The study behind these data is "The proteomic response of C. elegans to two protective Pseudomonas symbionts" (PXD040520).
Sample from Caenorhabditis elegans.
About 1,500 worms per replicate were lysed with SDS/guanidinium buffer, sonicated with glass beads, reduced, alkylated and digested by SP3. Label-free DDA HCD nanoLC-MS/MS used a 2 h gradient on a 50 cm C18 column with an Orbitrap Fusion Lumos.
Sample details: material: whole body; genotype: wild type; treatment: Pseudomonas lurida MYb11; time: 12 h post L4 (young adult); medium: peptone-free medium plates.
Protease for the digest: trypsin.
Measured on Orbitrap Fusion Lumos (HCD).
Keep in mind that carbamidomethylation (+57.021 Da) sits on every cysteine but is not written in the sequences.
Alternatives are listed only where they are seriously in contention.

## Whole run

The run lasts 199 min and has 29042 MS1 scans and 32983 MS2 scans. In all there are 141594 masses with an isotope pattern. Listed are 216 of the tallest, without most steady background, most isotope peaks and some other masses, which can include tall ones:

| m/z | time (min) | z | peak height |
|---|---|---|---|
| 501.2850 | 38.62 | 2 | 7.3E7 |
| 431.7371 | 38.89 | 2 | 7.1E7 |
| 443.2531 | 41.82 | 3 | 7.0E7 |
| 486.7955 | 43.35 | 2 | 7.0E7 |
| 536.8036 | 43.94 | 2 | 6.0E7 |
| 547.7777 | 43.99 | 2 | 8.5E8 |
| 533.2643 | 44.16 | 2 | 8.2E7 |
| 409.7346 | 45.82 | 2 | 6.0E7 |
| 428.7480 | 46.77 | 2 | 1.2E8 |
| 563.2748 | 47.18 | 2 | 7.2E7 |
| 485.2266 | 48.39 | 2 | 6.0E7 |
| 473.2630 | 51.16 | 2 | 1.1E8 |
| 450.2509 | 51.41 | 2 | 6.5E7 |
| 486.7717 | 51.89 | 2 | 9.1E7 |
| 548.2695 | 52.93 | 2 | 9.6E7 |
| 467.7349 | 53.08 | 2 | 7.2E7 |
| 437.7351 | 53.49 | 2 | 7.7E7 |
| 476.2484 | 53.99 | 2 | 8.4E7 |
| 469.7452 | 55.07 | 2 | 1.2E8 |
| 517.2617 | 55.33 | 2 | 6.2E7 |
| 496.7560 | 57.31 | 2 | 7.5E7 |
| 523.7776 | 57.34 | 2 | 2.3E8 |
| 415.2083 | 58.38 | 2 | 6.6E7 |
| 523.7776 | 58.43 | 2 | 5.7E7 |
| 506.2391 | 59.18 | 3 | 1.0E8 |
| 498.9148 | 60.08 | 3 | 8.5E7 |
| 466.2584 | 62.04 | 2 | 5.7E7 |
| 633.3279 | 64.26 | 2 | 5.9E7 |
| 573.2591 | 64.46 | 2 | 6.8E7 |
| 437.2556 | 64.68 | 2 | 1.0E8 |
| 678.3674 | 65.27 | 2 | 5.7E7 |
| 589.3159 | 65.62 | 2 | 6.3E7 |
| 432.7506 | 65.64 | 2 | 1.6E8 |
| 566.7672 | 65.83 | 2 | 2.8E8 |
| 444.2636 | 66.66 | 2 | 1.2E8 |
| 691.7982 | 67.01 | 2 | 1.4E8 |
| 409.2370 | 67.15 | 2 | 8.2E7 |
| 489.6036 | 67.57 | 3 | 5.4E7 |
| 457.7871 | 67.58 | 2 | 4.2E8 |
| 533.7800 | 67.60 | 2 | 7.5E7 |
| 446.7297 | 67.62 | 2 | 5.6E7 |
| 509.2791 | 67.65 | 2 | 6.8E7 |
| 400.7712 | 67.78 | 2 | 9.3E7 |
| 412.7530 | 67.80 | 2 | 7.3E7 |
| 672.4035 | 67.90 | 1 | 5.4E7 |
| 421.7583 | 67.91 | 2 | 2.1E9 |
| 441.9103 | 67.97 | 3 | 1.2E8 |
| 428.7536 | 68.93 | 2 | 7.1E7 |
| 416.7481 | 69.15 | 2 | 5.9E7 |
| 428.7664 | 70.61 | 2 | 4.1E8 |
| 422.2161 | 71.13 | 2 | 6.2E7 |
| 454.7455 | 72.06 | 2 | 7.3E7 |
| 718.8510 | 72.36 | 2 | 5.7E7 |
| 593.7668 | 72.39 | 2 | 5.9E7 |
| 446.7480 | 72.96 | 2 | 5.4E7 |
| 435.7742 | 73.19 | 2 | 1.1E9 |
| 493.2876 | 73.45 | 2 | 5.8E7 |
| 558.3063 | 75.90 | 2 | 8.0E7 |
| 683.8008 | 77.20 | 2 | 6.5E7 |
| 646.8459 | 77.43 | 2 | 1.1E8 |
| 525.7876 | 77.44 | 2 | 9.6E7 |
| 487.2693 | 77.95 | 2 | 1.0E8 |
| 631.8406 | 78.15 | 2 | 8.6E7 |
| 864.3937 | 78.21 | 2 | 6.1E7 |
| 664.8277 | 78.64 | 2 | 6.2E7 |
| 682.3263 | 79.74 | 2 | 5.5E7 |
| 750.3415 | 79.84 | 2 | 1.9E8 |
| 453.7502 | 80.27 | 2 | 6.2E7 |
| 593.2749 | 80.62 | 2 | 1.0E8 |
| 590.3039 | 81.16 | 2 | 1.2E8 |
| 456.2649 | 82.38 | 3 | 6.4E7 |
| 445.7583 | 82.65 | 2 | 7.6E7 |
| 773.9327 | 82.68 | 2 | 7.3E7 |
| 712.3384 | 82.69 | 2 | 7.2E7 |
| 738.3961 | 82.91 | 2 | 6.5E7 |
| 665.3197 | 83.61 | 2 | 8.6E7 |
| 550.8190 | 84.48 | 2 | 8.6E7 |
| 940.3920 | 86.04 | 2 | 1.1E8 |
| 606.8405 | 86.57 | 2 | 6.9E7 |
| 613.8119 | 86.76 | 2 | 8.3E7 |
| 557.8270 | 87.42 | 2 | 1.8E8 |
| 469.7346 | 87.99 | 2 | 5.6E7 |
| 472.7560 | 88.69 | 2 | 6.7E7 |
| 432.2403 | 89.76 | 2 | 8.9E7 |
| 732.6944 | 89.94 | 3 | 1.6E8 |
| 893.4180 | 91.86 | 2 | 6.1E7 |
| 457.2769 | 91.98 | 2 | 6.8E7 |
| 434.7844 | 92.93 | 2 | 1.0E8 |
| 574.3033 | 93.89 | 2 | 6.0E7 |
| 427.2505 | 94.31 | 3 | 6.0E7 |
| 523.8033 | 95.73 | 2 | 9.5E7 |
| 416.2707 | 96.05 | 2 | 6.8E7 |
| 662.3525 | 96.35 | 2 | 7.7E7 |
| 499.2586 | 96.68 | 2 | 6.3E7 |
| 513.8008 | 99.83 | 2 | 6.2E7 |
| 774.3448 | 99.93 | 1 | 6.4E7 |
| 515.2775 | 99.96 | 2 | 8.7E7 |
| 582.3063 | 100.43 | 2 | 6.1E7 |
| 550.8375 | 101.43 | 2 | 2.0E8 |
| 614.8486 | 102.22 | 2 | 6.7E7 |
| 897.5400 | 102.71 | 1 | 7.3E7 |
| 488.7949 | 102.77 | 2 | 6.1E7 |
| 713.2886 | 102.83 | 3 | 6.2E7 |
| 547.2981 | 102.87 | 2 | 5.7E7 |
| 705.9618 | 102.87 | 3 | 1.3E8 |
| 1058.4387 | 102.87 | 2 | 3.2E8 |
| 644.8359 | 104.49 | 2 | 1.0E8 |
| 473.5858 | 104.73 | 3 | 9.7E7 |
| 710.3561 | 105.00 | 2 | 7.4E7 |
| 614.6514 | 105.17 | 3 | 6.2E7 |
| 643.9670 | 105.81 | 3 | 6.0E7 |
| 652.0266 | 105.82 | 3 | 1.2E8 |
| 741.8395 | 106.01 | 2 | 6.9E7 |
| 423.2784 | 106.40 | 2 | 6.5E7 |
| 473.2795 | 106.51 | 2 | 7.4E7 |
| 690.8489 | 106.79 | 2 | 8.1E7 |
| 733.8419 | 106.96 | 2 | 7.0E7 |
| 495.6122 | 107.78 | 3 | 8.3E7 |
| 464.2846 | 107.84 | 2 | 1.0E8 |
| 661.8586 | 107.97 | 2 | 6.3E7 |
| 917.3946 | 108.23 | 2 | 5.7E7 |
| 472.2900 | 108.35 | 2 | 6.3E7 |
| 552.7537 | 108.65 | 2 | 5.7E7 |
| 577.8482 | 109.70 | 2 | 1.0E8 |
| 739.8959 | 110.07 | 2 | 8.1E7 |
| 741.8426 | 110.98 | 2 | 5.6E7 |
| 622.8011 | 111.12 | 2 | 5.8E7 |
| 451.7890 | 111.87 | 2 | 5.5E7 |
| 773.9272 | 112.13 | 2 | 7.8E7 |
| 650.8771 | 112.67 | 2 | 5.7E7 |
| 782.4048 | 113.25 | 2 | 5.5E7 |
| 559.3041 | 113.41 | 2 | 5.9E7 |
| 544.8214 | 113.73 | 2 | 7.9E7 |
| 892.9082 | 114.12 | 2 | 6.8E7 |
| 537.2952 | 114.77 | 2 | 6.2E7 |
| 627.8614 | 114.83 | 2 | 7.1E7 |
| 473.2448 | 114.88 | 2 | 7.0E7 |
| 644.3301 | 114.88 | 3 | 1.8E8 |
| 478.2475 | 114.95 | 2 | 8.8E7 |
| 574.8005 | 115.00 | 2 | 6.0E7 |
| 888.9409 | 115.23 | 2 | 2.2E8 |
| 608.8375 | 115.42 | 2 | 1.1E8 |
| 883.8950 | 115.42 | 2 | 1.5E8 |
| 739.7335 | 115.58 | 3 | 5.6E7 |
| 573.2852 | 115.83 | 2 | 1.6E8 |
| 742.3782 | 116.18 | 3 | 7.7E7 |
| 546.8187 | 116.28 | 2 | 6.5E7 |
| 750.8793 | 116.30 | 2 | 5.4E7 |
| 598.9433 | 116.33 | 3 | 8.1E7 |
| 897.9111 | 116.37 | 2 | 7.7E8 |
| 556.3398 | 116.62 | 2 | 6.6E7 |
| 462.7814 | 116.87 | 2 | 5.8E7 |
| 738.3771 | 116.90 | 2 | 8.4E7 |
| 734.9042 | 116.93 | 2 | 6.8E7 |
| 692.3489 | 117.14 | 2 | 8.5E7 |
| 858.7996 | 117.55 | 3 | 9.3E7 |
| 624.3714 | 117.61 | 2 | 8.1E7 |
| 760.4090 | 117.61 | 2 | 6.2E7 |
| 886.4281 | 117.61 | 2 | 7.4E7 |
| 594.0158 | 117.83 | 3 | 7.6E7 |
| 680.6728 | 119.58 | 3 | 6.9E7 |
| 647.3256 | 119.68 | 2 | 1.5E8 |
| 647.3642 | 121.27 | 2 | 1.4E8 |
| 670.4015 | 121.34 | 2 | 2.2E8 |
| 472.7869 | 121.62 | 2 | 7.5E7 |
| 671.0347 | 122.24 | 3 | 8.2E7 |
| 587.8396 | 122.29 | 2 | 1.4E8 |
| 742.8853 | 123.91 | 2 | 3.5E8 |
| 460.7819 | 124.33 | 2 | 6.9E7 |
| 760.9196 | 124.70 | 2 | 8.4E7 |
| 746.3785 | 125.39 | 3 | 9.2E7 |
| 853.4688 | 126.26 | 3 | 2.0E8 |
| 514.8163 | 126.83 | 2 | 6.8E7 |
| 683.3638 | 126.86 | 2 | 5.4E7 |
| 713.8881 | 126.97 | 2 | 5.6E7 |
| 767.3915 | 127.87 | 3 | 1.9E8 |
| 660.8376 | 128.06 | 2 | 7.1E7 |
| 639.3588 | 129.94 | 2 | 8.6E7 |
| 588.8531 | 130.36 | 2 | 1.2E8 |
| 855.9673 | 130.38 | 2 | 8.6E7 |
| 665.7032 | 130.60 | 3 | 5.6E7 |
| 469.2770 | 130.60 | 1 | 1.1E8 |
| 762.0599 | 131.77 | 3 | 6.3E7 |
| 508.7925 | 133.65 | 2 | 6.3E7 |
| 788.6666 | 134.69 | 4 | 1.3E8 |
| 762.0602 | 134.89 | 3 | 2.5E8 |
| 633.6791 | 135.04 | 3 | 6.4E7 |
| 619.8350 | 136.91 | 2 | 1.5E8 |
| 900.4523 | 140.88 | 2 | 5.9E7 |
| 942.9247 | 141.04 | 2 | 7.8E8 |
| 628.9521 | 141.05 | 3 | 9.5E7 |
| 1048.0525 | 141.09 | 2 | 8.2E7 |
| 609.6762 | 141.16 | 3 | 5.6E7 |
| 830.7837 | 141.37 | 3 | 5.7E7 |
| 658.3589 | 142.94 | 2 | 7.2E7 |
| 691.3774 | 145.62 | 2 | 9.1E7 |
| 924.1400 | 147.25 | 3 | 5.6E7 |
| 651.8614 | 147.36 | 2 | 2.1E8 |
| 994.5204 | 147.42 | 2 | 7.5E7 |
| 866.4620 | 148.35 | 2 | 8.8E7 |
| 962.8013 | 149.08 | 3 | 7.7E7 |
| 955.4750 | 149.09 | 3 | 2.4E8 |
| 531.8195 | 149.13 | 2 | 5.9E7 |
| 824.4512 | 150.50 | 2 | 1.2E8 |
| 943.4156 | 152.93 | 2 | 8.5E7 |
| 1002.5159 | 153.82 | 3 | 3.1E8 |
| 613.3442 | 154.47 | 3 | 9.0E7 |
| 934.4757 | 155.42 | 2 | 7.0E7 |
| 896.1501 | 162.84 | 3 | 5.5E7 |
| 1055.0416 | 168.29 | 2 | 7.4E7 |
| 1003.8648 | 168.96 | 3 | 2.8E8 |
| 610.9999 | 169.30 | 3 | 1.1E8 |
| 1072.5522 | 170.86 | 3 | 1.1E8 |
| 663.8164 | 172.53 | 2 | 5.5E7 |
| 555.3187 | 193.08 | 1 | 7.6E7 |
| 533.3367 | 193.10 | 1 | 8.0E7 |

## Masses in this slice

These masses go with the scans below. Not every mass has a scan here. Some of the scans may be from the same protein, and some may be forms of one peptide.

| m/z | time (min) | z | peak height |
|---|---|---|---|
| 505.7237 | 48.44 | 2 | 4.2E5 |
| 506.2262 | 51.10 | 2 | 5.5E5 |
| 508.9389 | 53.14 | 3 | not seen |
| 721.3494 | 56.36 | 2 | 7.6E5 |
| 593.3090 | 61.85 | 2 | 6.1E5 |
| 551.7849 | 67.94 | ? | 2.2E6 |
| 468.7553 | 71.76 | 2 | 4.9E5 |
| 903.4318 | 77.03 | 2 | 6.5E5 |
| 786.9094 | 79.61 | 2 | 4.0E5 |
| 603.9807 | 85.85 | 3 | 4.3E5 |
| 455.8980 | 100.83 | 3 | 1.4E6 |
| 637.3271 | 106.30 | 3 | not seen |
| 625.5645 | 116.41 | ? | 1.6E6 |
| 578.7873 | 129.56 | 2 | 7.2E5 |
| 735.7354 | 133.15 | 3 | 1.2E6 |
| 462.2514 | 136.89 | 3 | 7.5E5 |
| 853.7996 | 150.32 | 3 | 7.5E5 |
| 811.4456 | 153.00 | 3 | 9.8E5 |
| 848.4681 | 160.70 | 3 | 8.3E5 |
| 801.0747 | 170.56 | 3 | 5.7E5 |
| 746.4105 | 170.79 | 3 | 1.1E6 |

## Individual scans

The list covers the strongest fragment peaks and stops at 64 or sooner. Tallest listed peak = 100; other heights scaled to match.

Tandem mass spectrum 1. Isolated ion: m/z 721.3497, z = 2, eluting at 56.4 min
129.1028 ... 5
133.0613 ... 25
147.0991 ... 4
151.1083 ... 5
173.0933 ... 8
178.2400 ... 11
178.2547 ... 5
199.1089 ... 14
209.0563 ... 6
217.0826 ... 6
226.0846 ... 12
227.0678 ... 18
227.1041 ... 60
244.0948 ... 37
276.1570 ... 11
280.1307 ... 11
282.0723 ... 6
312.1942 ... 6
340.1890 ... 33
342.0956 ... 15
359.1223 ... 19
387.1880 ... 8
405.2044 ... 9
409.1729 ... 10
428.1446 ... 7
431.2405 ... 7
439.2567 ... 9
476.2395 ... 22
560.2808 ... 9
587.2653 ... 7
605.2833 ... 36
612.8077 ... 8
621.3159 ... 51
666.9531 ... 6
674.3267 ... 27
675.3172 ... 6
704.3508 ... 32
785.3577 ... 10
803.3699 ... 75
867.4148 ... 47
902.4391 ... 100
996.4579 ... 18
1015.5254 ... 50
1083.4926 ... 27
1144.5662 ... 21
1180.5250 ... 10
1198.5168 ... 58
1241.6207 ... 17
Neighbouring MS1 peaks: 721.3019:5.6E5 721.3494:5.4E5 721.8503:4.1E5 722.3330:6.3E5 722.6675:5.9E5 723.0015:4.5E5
Peaks accounted for: 902.4391 is y7, 803.3699 is y6, 227.1041 is int. PE, 621.3159 is y10(2+), 1015.5254 is y8, 244.0948 is int. EN, 340.1890 is int. PEI, 674.3267 is y5, 1144.5662 is y9, 1241.6207 is y10, 199.1089 is int. PE-CO, 226.0846 is int. EN-H2O, 280.1307 is b3-H2O, 409.1729 is b4-H2O, 785.3577 is y6-H2O, 560.2808 is y4, 439.2567 is int. PEIV, 173.0933 is a2, 431.2405 is y3
Sequence: EAPEIVENEQQR (99%)
From: Nucleoporin_N domain-containing protein (npp-8, Q95Y15)

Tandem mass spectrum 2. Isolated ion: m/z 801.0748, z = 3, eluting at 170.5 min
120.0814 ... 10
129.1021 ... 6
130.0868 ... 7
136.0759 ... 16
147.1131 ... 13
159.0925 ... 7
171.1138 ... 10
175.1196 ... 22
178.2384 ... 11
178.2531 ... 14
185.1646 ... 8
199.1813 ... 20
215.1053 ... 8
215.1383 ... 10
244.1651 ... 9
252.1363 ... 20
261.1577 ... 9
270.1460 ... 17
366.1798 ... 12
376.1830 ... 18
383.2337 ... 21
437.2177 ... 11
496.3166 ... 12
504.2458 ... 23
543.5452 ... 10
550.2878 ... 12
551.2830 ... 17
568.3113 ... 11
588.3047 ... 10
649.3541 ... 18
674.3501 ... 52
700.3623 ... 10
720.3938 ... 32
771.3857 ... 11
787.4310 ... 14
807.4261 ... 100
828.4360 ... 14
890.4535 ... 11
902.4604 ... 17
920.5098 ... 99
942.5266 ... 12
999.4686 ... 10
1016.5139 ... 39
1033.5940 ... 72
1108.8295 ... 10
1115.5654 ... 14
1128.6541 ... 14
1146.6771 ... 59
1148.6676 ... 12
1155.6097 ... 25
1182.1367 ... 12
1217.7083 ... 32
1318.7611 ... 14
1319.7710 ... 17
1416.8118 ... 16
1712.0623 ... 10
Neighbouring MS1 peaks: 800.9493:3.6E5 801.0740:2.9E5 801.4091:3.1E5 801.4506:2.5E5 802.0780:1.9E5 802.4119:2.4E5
Peaks accounted for: 674.3501 is y6, 1016.5139 is y9, 1155.6097 is b12, 504.2458 is y4, 199.1813 is a2, 376.1830 is y3, 902.4604 is y8, 828.4360 is b9, 1115.5654 is y10, 787.4310 is y7, 147.1131 is y1, 700.3623 is b7, 999.4686 is y9-NH3, 261.1577 is y2, 130.0868 is y1-NH3, 129.1021 is y1-H2O
Sequence: LLGMGDIAGLVDMVNDIGIQDNK (99%)
From: Signal recognition particle 54 kDa protein (CELE_F21D5.7, G5EE80)
Probable co-eluting peptide: ANPTALLLSAVMMLR [z=2] - 175.1196 is y1, 550.2878 is y4, 568.3113 is b6, 649.3541 is y5, 720.3938 is y6, 807.4261 is y7, 920.5098 is y8, 1033.5940 is y9, 1146.6771 is y10, 1217.7083 is y11, 1318.7611 is y12

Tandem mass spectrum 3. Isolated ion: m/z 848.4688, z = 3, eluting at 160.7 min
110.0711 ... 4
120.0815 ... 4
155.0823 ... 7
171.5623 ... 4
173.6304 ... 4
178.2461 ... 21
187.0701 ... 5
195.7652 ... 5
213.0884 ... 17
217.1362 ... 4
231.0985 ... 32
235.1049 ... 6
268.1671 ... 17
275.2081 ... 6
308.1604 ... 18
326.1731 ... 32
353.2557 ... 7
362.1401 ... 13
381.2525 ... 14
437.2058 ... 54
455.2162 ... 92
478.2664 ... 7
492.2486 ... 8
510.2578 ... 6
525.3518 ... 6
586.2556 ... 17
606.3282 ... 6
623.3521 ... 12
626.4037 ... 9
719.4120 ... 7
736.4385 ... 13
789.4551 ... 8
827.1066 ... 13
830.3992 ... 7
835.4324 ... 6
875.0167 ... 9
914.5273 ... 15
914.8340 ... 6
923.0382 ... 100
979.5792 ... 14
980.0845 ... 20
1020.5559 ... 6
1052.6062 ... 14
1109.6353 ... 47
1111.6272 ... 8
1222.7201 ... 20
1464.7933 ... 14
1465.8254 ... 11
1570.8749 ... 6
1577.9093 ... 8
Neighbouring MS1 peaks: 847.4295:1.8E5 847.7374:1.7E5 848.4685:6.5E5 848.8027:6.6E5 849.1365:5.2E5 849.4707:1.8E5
Peaks accounted for: 923.0382 is y17(2+), 455.2162 is b4, 437.2058 is b4-H2O, 1109.6353 is y10, 326.1731 is b3, 231.0985 is int. TE, 980.0845 is y18(2+)+i, 1222.7201 is y11, 308.1604 is b3-H2O, 586.2556 is b5, 268.1671 is int. LPG, 213.0884 is int. TE-H2O, 914.5273 is y17-NH3(2+), 1052.6062 is y9, 381.2525 is int. LPGI, 979.5792 is y18(2+), 362.1401 is int. TEM, 623.3521 is int. PGILNQ, 626.4037 is y5, 789.4551 is y14(2+), 1577.9093 is y14, 155.0823 is int. PG, 525.3518 is y4, 275.2081 is y2, 110.0711 is imm. H
Sequence: (-17.03)-QITEMLPGILNQLGPESLTHLKK (99%)
From: Transcription factor BTF3 homolog (icd-1, Q18885)

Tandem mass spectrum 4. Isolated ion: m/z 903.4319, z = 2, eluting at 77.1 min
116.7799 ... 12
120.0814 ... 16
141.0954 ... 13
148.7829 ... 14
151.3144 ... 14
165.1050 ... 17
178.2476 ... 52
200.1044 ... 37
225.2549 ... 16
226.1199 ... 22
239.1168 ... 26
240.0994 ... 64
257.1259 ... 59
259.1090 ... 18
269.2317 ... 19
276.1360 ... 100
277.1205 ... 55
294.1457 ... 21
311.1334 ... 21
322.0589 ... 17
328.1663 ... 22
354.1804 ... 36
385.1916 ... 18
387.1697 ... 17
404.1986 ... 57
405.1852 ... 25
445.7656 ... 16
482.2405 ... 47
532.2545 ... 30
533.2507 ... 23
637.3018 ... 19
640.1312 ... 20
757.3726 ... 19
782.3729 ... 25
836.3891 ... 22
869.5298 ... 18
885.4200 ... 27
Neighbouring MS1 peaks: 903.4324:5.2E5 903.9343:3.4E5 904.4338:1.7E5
Peaks accounted for: 276.1360 is b2, 404.1986 is b3, 277.1205 is y2-NH3, 482.2405 is int. QQQP, 354.1804 is int. QQP, 532.2545 is b4, 885.4200 is b7, 405.1852 is y3-NH3, 328.1663 is int. QAQ, 294.1457 is y2, 757.3726 is b6, 259.1090 is b2-NH3, 387.1697 is b3-NH3, 120.0814 is imm. F
Sequence: FQQQPQQQTAQAQQF (90%)
From: RRM domain-containing protein (sqd-1, Q4W5P0)

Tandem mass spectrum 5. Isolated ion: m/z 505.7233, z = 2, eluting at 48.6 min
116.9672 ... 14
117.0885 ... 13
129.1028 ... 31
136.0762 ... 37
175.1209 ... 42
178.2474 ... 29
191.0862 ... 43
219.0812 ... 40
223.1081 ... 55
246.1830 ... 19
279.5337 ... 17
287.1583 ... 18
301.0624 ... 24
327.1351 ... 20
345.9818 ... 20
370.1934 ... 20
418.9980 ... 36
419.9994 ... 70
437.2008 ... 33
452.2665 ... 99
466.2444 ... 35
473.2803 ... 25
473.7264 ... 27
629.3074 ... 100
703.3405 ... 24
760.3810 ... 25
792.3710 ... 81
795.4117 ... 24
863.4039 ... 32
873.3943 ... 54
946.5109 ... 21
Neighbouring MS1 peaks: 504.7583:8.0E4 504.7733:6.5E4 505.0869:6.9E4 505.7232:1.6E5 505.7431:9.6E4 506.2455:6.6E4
Peaks accounted for: 629.3074 is y4, 792.3710 is y5, 191.0862 is a2, 175.1209 is y1, 219.0812 is b2, 136.0762 is imm. Y, 466.2444 is y3, 863.4039 is y6, 473.7264 is prec-CH4SO(2+)
Sequence: M(+15.99)AYYYQR (99%)
From: Signal recognition particle 54 kDa protein (CELE_F21D5.7, G5EE80)

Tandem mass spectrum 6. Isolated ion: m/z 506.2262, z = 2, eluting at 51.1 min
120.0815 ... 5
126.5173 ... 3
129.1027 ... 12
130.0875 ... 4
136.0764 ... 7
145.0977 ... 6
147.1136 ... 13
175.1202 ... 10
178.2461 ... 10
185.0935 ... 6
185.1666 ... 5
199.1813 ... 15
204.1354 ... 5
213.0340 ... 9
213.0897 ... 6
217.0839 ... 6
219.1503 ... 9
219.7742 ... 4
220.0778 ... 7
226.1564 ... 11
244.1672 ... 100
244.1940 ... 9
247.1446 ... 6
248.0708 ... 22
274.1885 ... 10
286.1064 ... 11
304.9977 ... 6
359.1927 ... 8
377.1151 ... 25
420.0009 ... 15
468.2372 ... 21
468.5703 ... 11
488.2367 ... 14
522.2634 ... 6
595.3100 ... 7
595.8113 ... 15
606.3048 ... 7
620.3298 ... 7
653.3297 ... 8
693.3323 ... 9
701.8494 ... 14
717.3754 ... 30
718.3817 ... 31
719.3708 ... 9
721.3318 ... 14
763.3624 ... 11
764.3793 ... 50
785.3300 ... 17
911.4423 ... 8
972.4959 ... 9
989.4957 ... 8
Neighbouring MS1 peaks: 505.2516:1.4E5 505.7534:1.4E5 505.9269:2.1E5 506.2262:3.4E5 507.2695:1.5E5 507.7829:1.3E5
Peaks accounted for: 244.1672 is y2, 764.3793 is y6, 377.1151 is b3, 248.0708 is b2, 147.1136 is y1, 129.1027 is y1-H2O, 226.1564 is y2-H2O, 359.1927 is y3, 220.0778 is a2, 136.0764 is imm. Y, 522.2634 is y4, 130.0875 is y1-NH3
Sequence: SCEIYDPK (99%)
From: BTB domain-containing protein (ivns-1, Q21854)

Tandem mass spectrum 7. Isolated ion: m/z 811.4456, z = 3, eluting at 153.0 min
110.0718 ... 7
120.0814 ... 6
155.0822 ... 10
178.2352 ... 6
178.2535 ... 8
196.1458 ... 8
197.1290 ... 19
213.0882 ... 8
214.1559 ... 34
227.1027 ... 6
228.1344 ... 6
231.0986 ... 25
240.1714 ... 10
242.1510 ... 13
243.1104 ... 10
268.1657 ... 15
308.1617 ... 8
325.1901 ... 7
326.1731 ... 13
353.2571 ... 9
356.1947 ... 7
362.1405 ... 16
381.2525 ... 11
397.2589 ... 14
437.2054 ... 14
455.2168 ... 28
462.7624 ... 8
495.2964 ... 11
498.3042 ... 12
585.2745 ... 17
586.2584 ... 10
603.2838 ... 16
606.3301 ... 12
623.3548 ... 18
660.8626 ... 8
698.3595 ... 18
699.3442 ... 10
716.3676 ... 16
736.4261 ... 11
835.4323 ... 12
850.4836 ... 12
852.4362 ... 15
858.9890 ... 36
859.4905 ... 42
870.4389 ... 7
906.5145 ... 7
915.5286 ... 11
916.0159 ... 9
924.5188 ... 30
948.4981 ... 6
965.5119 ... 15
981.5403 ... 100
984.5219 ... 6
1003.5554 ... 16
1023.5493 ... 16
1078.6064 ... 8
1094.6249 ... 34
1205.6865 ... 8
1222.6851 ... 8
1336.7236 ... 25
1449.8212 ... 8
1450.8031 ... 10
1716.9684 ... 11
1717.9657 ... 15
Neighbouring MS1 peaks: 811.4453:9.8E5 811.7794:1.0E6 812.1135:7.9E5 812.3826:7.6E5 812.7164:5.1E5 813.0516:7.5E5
Peaks accounted for: 981.5403 is y9, 859.4905 is y16(2+)+i, 858.9890 is y16(2+), 214.1559 is a2, 1094.6249 is y10, 924.5188 is y8, 455.2168 is b4-NH3, 1336.7236 is y12, 231.0986 is int. TE, 623.3548 is int. PGILNQ, 698.3595 is b6-H2O, 585.2745 is b5-H2O, 362.1405 is int. TEM, 716.3676 is b6, 603.2838 is b5, 1717.9657 is y16+i, 268.1657 is int. LPG, 965.5119 is b9-H2O, 852.4362 is b8-H2O, 397.2589 is y3, 242.1510 is b2, 326.1731 is b3-NH3, 498.3042 is y4, 850.4836 is y16-NH3(2+), 1716.9684 is y16, 915.5286 is y17(2+), 495.2964 is int. PGILN, 381.2525 is int. LPGI, 155.0822 is int. PG, 243.1104 is int. NQ, 699.3442 is b6-NH3, 586.2584 is b5-NH3, 1449.8212 is y13, 1222.6851 is y11, 1078.6064 is b10-H2O, 213.0882 is int. TE-H2O, 462.7624 is y8(2+), 356.1947 is int. LNQ, 325.1901 is b3-H2O, 870.4389 is b8, 110.0718 is imm. H, 906.5145 is y8-H2O, 227.1027 is int. PE, 228.1344 is int. LN
Sequence: QITEMLPGILNQLGPESLTHLK (99%)
From: Transcription factor BTF3 homolog (icd-1, Q18885)

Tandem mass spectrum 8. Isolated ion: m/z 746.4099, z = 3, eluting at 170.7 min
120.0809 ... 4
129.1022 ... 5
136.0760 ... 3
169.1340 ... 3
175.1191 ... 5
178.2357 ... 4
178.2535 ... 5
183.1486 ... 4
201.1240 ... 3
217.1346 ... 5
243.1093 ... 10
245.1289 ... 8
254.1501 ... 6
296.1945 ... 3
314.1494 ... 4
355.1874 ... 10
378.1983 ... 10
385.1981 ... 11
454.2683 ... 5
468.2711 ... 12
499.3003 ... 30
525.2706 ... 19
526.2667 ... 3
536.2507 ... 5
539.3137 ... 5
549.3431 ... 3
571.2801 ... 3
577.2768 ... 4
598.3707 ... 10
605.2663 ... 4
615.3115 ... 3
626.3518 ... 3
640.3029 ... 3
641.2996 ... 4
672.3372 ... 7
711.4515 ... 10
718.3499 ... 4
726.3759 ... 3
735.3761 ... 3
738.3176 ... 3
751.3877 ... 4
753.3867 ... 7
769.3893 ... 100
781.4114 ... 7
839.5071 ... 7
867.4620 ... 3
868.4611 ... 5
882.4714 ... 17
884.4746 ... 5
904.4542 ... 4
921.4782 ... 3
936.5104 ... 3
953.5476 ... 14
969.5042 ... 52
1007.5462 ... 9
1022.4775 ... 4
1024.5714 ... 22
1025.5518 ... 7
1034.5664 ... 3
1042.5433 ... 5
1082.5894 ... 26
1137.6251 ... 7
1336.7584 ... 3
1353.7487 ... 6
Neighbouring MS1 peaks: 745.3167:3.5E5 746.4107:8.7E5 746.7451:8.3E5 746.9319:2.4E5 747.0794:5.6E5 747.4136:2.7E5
Peaks accounted for: 769.3893 is y7, 969.5042 is y9, 1082.5894 is y10, 525.2706 is y5, 882.4714 is y8, 385.1981 is y7(2+), 378.1983 is y4, 243.1093 is int. NQ, 245.1289 is int. PF, 753.3867 is b8-H2O, 672.3372 is y6, 1137.6251 is b12-H2O, 1353.7487 is y13, 129.1022 is a2, 217.1346 is int. PF-CO, 884.4746 is b9, 1042.5433 is b11, 536.2507 is int. PFFGS, 120.0809 is imm. F, 640.3029 is b7-H2O, 201.1240 is int. SI, 867.4620 is b9-NH3, 571.2801 is b6
Sequence: GVNQTASILGTLISLPFFGSSK (90%)
From: Nucleoporin_N domain-containing protein (npp-8, Q95Y15)

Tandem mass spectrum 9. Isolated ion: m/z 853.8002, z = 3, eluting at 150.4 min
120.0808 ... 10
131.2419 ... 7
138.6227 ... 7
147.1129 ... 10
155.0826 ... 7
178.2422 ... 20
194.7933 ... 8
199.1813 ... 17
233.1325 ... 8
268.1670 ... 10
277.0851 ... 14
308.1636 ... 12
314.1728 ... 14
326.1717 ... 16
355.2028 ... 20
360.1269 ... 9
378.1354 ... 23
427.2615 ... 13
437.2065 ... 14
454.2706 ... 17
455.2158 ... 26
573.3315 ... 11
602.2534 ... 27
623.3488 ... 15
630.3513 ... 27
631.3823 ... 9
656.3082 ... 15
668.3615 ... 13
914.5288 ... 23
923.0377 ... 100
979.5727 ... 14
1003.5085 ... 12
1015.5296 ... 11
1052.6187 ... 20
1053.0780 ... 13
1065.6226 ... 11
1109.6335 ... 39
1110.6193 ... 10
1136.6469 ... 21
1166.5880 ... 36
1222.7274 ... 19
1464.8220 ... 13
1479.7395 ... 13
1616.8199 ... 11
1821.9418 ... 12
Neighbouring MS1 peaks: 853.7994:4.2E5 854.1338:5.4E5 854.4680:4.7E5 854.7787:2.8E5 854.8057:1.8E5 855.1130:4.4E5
Against scan 3, the neutral mass is about 15.99 Da heavier. Shared peaks include scan 3's b3, b4, y9, y10, y11, y17(2+) and y18(2+). Moved by the same mass: scan 3's b5 to 602.2534.
Peaks accounted for: 923.0377 is y17(2+), 1109.6335 is y10, 602.2534 is b5, 455.2158 is b4, 914.5288 is y17-NH3(2+), 378.1354 is int. TEM(+15.99), 1052.6187 is y9, 1222.7274 is y11, 326.1717 is b3, 623.3488 is int. PGILNQ, 979.5727 is y18(2+), 277.0851 is int. EM(+15.99), 437.2065 is b4-H2O, 1464.8220 is y13, 1053.0780 is y19(2+), 308.1636 is b3-H2O, 268.1670 is int. LPG, 147.1129 is y1, 155.0826 is int. PG
Sequence: (-17.03)-QITEM(+15.99)LPGILNQLGPESLTHLKK (90%)
From: Transcription factor BTF3 homolog (icd-1, Q18885)

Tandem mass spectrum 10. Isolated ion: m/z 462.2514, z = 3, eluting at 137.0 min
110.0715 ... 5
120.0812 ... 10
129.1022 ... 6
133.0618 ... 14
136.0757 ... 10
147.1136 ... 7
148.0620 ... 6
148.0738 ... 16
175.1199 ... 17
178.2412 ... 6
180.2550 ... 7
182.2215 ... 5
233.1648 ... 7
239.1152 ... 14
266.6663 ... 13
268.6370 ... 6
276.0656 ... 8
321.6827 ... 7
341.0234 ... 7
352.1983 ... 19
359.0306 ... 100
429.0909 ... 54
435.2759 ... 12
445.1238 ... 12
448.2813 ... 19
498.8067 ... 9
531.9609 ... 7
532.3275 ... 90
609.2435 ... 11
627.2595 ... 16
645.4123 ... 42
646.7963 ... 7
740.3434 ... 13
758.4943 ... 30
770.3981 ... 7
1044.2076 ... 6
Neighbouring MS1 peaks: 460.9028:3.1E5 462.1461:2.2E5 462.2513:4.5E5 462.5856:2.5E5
Peaks accounted for: 532.3275 is y4, 645.4123 is y5, 758.4943 is y6, 352.1983 is int. LTH, 448.2813 is y7(2+), 175.1199 is y1, 627.2595 is b5, 239.1152 is int. TH, 266.6663 is y4(2+), 740.3434 is b6, 435.2759 is y3, 609.2435 is b5-H2O, 120.0812 is imm. F, 498.8067 is y8(2+), 276.0656 is b2, 110.0715 is imm. H
Sequence: DCLTHILPFIR (99%)
From: Nucleoporin_N domain-containing protein (npp-8, Q95Y15)

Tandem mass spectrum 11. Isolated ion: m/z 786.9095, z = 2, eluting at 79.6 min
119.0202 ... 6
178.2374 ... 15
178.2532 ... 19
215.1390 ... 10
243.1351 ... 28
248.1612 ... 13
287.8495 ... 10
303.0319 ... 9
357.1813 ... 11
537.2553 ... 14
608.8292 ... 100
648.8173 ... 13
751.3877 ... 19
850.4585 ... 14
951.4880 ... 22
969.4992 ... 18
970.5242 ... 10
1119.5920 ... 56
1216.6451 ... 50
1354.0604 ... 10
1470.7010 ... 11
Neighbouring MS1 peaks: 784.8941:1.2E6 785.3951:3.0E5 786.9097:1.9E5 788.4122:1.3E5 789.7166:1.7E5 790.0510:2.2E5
Peaks accounted for: 608.8292 is y12(2+), 1119.5920 is y11, 1216.6451 is y12, 243.1351 is b2, 751.3877 is y7, 537.2553 is y5, 850.4585 is y8, 248.1612 is y2, 357.1813 is b3, 215.1390 is a2
Sequence: IENPPATVTLSSDTK (99%)
From: Mitotic checkpoint serine/threonine-protein kinase bub-1 (bub-1, Q21776)

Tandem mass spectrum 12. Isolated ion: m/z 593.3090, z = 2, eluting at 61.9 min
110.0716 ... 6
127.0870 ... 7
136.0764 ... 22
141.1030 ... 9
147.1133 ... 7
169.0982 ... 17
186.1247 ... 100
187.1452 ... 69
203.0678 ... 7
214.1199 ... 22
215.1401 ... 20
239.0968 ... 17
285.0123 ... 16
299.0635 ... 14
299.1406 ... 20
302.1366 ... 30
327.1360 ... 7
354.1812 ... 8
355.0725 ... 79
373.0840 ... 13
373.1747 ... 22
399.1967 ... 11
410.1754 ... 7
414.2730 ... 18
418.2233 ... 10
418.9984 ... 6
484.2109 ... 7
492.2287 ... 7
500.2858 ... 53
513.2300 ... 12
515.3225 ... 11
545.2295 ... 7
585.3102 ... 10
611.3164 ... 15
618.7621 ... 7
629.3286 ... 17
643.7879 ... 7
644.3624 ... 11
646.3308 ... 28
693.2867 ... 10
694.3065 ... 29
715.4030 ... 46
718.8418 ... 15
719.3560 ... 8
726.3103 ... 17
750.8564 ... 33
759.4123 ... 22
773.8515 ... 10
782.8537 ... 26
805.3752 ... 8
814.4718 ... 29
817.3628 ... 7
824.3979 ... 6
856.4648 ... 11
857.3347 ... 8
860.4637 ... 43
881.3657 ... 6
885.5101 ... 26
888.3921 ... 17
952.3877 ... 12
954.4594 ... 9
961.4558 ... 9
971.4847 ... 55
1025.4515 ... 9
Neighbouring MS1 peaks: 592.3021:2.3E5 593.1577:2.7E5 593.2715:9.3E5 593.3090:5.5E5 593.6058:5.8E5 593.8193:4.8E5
Peaks accounted for: 187.1452 is a2, 971.4847 is y9, 500.2858 is y5, 215.1401 is b2, 629.3286 is y6, 611.3164 is y6-H2O, 856.4648 is y8, 954.4594 is y9-NH3, 354.1812 is int. PAGQ, 147.1133 is y1
Sequence: TLDNLEPAGQK (99%)
From: UDP-glucuronosyltransferase (ugt-62, Q21603)

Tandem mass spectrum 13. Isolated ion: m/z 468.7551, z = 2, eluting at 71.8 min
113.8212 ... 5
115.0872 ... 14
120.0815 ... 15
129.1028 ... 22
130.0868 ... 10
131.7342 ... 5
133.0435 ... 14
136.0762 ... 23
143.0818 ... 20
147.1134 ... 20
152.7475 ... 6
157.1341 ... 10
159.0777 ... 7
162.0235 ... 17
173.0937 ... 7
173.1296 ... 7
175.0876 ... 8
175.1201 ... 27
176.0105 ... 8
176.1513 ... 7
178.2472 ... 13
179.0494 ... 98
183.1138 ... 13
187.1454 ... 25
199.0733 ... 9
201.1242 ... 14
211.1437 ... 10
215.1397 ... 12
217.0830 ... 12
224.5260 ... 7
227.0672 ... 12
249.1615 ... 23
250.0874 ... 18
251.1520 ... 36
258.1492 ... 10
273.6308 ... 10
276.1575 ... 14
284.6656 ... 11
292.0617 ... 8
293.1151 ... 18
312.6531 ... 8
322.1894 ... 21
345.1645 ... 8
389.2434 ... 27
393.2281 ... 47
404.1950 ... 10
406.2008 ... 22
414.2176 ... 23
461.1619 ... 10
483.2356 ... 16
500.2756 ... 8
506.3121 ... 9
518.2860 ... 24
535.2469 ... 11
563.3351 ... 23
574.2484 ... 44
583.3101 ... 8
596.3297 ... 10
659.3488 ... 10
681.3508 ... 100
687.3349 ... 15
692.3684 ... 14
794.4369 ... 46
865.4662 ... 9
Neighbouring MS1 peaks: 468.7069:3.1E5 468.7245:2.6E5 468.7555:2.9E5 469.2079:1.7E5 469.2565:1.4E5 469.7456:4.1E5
Peaks accounted for: 681.3508 is y5, 794.4369 is y6, 389.2434 is y3, 518.2860 is y4, 136.0762 is imm. Y, 129.1028 is y1-H2O, 406.2008 is int. IYE, 143.0818 is b2, 147.1134 is y1, 115.0872 is a2, 276.1575 is y2, 535.2469 is int. YEIE, 258.1492 is y2-H2O, 130.0868 is y1-NH3, 865.4662 is y7, 500.2756 is y4-H2O
Sequence: AAIYEIEK (99%)
From: Zinc metalloproteinase nas-11 (nas-11, Q21432)

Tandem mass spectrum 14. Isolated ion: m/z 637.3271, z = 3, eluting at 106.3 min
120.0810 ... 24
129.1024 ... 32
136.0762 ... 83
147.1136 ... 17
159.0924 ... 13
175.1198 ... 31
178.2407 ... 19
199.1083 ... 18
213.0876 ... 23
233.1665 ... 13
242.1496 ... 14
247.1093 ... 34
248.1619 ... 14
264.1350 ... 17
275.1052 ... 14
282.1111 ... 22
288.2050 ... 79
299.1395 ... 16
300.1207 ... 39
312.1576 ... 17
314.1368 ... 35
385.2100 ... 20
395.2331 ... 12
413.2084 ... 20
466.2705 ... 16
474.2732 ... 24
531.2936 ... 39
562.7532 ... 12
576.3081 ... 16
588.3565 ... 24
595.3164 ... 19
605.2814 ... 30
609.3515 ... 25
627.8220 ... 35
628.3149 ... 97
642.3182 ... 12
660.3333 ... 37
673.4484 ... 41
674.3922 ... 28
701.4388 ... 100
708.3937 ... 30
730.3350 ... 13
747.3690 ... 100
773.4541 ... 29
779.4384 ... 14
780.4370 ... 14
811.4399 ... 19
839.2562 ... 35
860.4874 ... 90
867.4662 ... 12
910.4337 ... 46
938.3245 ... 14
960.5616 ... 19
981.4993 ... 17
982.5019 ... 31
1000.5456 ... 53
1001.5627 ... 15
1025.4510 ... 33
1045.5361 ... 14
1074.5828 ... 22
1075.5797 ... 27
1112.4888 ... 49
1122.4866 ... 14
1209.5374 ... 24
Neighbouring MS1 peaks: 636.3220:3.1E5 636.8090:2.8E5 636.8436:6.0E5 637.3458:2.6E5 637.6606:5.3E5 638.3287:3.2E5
Peaks accounted for: 747.3690 is y6, 701.4388 is b7, 136.0762 is imm. Y, 288.2050 is y2, 1000.5456 is b10, 1112.4888 is y9, 910.4337 is y7, 673.4484 is a7, 300.1207 is int. PSD, 531.2936 is y4, 660.3333 is y5, 1025.4510 is y8, 175.1198 is y1, 605.2814 is y10(2+), 588.3565 is b6, 120.0810 is imm. F, 1209.5374 is y10, 282.1111 is int. PSD-H2O, 413.2084 is int. LPSD, 730.3350 is y6-NH3, 642.3182 is y5-H2O
Sequence: KVFVGGLPSDYSEQDLR (99%)
From: RRM domain-containing protein (sqd-1, Q4W5P0)

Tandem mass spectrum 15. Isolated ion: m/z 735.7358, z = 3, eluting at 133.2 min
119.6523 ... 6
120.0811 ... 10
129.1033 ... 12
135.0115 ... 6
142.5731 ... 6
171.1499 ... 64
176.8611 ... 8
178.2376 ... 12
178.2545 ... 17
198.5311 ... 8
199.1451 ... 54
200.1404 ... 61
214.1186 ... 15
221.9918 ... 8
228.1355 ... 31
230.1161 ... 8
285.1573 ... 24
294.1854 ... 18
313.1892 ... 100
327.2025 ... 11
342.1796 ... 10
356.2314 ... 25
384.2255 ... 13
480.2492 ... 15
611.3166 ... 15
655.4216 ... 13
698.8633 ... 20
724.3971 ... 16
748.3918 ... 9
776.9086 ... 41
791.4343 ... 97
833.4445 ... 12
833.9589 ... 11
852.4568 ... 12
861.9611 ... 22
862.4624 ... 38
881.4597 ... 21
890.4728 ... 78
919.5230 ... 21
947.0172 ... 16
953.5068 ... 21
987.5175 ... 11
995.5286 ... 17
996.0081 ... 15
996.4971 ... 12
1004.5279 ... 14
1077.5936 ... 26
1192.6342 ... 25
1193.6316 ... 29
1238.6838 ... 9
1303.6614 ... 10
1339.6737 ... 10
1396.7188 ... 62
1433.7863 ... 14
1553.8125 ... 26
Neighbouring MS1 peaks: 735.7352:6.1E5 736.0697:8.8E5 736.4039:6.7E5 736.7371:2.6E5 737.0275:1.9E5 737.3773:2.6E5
Peaks accounted for: 313.1892 is b3, 791.4343 is y7, 890.4728 is y18(2+), 171.1499 is a2, 1396.7188 is y13, 200.1404 is int. AK, 199.1451 is b2, 776.9086 is y15(2+), 862.4624 is y17(2+)+i, 228.1355 is int. NI, 1193.6316 is y11+i, 1077.5936 is y10, 1192.6342 is y11, 285.1573 is int. NIG, 861.9611 is y17(2+), 919.5230 is y8, 881.4597 is y18-H2O(2+), 698.8633 is y13(2+), 294.1854 is y2, 995.5286 is y20-NH3(2+), 947.0172 is y19(2+), 214.1186 is int. VN, 480.2492 is y4, 384.2255 is int. VNIG, 129.1033 is y1-H2O, 833.4445 is y16(2+), 327.2025 is int. VNI, 120.0811 is imm. F, 342.1796 is int. NIGG, 748.3918 is y14(2+)
Sequence: VVNIGGLGVGFDSAKPLTGEFK (99%)
From: UDP-glucuronosyltransferase (ugt-62, Q21603)

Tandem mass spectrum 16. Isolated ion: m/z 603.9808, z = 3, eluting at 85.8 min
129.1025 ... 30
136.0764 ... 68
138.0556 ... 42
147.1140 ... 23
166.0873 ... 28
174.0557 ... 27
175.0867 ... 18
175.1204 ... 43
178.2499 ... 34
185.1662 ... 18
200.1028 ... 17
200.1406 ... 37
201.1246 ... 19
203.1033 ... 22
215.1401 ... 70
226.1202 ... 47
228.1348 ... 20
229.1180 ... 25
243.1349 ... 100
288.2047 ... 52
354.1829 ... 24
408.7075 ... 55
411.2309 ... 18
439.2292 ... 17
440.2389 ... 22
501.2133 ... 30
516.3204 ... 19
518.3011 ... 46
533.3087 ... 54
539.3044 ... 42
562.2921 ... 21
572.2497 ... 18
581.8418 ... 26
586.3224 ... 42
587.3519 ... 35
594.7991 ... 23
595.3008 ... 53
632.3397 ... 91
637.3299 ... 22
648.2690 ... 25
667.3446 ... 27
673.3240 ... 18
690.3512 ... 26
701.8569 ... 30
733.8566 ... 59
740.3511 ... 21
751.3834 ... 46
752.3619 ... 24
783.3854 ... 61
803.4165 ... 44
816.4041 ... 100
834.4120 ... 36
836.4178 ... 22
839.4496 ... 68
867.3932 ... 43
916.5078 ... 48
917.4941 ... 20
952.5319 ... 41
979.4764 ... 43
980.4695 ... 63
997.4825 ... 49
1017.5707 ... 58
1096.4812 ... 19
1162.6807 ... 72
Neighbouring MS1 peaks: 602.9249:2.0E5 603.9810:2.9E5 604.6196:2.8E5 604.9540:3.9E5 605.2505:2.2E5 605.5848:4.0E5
Peaks accounted for: 1162.6807 is y10, 839.4496 is y7, 533.3087 is y9(2+), 175.1204 is y1, 539.3044 is y4, 952.5319 is y8, 501.2133 is b5-H2O, 581.8418 is y10(2+), 648.2690 is b6, 440.2389 is y3, 411.2309 is y7-H2O(2+)
Sequence: AM(+15.99)TAQEPIINSVVQHR (90%)
From: BTB domain-containing protein (ivns-1, Q21854)

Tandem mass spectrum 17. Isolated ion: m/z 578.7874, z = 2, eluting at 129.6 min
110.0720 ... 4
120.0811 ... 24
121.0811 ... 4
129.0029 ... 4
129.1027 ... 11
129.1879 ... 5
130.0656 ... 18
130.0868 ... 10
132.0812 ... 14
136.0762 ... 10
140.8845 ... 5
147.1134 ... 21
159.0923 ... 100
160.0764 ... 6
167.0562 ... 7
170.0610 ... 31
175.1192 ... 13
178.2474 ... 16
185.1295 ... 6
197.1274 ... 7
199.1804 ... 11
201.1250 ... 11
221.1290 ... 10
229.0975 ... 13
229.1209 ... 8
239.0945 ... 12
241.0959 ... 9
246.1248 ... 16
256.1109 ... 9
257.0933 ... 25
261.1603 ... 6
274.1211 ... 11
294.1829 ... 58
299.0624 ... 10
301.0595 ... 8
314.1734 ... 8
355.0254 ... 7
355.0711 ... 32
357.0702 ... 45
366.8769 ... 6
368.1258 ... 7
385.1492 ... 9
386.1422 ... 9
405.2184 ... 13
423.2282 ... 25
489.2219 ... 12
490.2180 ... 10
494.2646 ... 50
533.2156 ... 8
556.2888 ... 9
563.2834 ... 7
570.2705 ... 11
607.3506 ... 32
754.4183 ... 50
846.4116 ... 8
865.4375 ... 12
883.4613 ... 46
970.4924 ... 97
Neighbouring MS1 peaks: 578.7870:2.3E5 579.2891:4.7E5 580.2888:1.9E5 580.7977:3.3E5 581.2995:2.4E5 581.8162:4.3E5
Peaks accounted for: 159.0923 is imm. W, 970.4924 is y8, 294.1829 is y2, 494.2646 is y4, 754.4183 is y6, 883.4613 is y7, 607.3506 is y5, 423.2282 is y3, 120.0811 is imm. F, 147.1134 is y1, 246.1248 is a2, 405.2184 is y3-H2O, 570.2705 is prec-NH3(2+), 274.1211 is b2, 129.1027 is y1-H2O, 130.0868 is y1-NH3, 385.1492 is b3-H2O, 256.1109 is b2-H2O, 314.1734 is int. LAE, 261.1603 is int. FL, 185.1295 is int. LA
Sequence: WSEFLAEFK (99%)
From: UDP-glucuronosyltransferase (ugt-62, Q21603)

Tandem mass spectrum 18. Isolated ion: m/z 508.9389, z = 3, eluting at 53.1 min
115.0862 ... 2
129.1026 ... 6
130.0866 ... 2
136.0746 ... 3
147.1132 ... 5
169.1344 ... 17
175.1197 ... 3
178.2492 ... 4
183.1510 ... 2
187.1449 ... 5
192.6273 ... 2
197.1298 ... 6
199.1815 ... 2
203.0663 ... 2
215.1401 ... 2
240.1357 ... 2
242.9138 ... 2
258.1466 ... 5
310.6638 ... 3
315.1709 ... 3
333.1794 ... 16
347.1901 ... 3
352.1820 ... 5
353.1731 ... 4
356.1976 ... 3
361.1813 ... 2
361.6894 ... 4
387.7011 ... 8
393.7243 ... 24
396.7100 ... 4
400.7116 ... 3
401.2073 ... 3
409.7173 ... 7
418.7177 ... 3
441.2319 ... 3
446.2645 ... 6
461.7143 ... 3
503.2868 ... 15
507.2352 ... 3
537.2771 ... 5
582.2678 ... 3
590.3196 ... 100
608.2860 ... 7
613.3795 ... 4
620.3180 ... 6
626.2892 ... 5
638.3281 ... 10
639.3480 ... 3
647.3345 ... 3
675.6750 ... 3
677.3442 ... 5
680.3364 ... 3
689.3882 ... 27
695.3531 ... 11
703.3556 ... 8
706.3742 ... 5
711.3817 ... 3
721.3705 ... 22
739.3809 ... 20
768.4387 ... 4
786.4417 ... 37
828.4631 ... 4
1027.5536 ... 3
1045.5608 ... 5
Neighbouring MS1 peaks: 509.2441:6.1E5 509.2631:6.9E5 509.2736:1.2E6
Peaks accounted for: 590.3196 is y6, 786.4417 is y8, 689.3882 is y7, 393.7243 is y8(2+), 721.3705 is b7-H2O, 739.3809 is b7, 333.1794 is y3, 503.2868 is y5, 638.3281 is b6, 409.7173 is b8-H2O(2+), 446.2645 is y4, 197.1298 is b2-H2O, 620.3180 is b6-H2O, 129.1026 is y1-H2O, 1045.5608 is y11, 147.1132 is y1, 537.2771 is b5, 258.1466 is y2-H2O, 187.1449 is a2, 706.3742 is y14(2+), 647.3345 is y13-NH3(2+), 315.1709 is y3-H2O, 711.3817 is a7, 1027.5536 is y11-H2O, 310.6638 is b6-H2O(2+), 418.7177 is b8(2+), 130.0866 is y1-NH3, 215.1401 is b2
Sequence: LTQHGTTPVSGLGEK (99%)
From: Nucleoporin_N domain-containing protein (npp-8, Q95Y15)

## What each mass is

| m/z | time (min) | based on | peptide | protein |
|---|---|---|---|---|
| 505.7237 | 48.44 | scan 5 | M(+15.99)AYYYQR | Signal recognition particle 54 kDa protein (G5EE80) |
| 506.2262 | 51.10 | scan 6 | SCEIYDPK | ivns-1 |
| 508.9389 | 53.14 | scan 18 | LTQHGTTPVSGLGEK | npp-8 |
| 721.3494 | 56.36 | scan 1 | EAPEIVENEQQR | npp-8 |
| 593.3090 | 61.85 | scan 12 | TLDNLEPAGQK | ugt-62 |
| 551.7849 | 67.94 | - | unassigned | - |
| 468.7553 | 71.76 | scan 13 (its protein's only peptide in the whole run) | AAIYEIEK | nas-11 (rests on one peptide) |
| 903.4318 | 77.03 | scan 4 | FQQQPQQQTAQAQQF | sqd-1 |
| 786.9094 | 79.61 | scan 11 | IENPPATVTLSSDTK | bub-1 |
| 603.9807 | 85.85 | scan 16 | AM(+15.99)TAQEPIINSVVQHR | ivns-1 |
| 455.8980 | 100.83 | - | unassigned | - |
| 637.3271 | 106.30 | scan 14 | KVFVGGLPSDYSEQDLR | sqd-1 |
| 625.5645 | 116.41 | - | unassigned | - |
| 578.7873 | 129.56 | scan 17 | WSEFLAEFK | ugt-62 |
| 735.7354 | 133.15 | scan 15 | VVNIGGLGVGFDSAKPLTGEFK | ugt-62 |
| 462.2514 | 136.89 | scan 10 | DCLTHILPFIR | npp-8 |
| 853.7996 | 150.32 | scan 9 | (-17.03)-QITEM(+15.99)LPGILNQLGPESLTHLKK | icd-1 |
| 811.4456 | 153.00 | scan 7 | QITEMLPGILNQLGPESLTHLK | icd-1 |
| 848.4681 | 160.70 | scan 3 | (-17.03)-QITEMLPGILNQLGPESLTHLKK | icd-1 |
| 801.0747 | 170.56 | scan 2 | LLGMGDIAGLVDMVNDIGIQDNK | Signal recognition particle 54 kDa protein (G5EE80) |
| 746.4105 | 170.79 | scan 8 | GVNQTASILGTLISLPFFGSSK | npp-8 |

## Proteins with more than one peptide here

- Scans 1, 8, 10 and 18: 4 peptides of Nucleoporin_N domain-containing protein (npp-8, Q95Y15). These scans cover residues 38-52, 226-247, 565-576 and 1300-1310 of its 1340 residues.
- Scans 2 and 5: 2 peptides of Signal recognition particle 54 kDa protein (CELE_F21D5.7, G5EE80). These scans cover residues 121-127 and 294-316 of its 496 residues.
- Scans 3, 7 and 9: 2 peptides of Transcription factor BTF3 homolog (icd-1, Q18885). These scans cover residues 100-122 of its 161 residues.
- Scans 4 and 14: 2 peptides of RRM domain-containing protein (sqd-1, Q4W5P0). These scans cover residues 111-127 and 294-308 of its 308 residues.
- Scans 6 and 16: 2 peptides of BTB domain-containing protein (ivns-1, Q21854). These scans cover residues 375-390 and 578-585 of its 817 residues.
- Scans 12, 15 and 17: 3 peptides of UDP-glucuronosyltransferase (ugt-62, Q21603). These scans cover residues 270-291 and 463-482 of its 531 residues.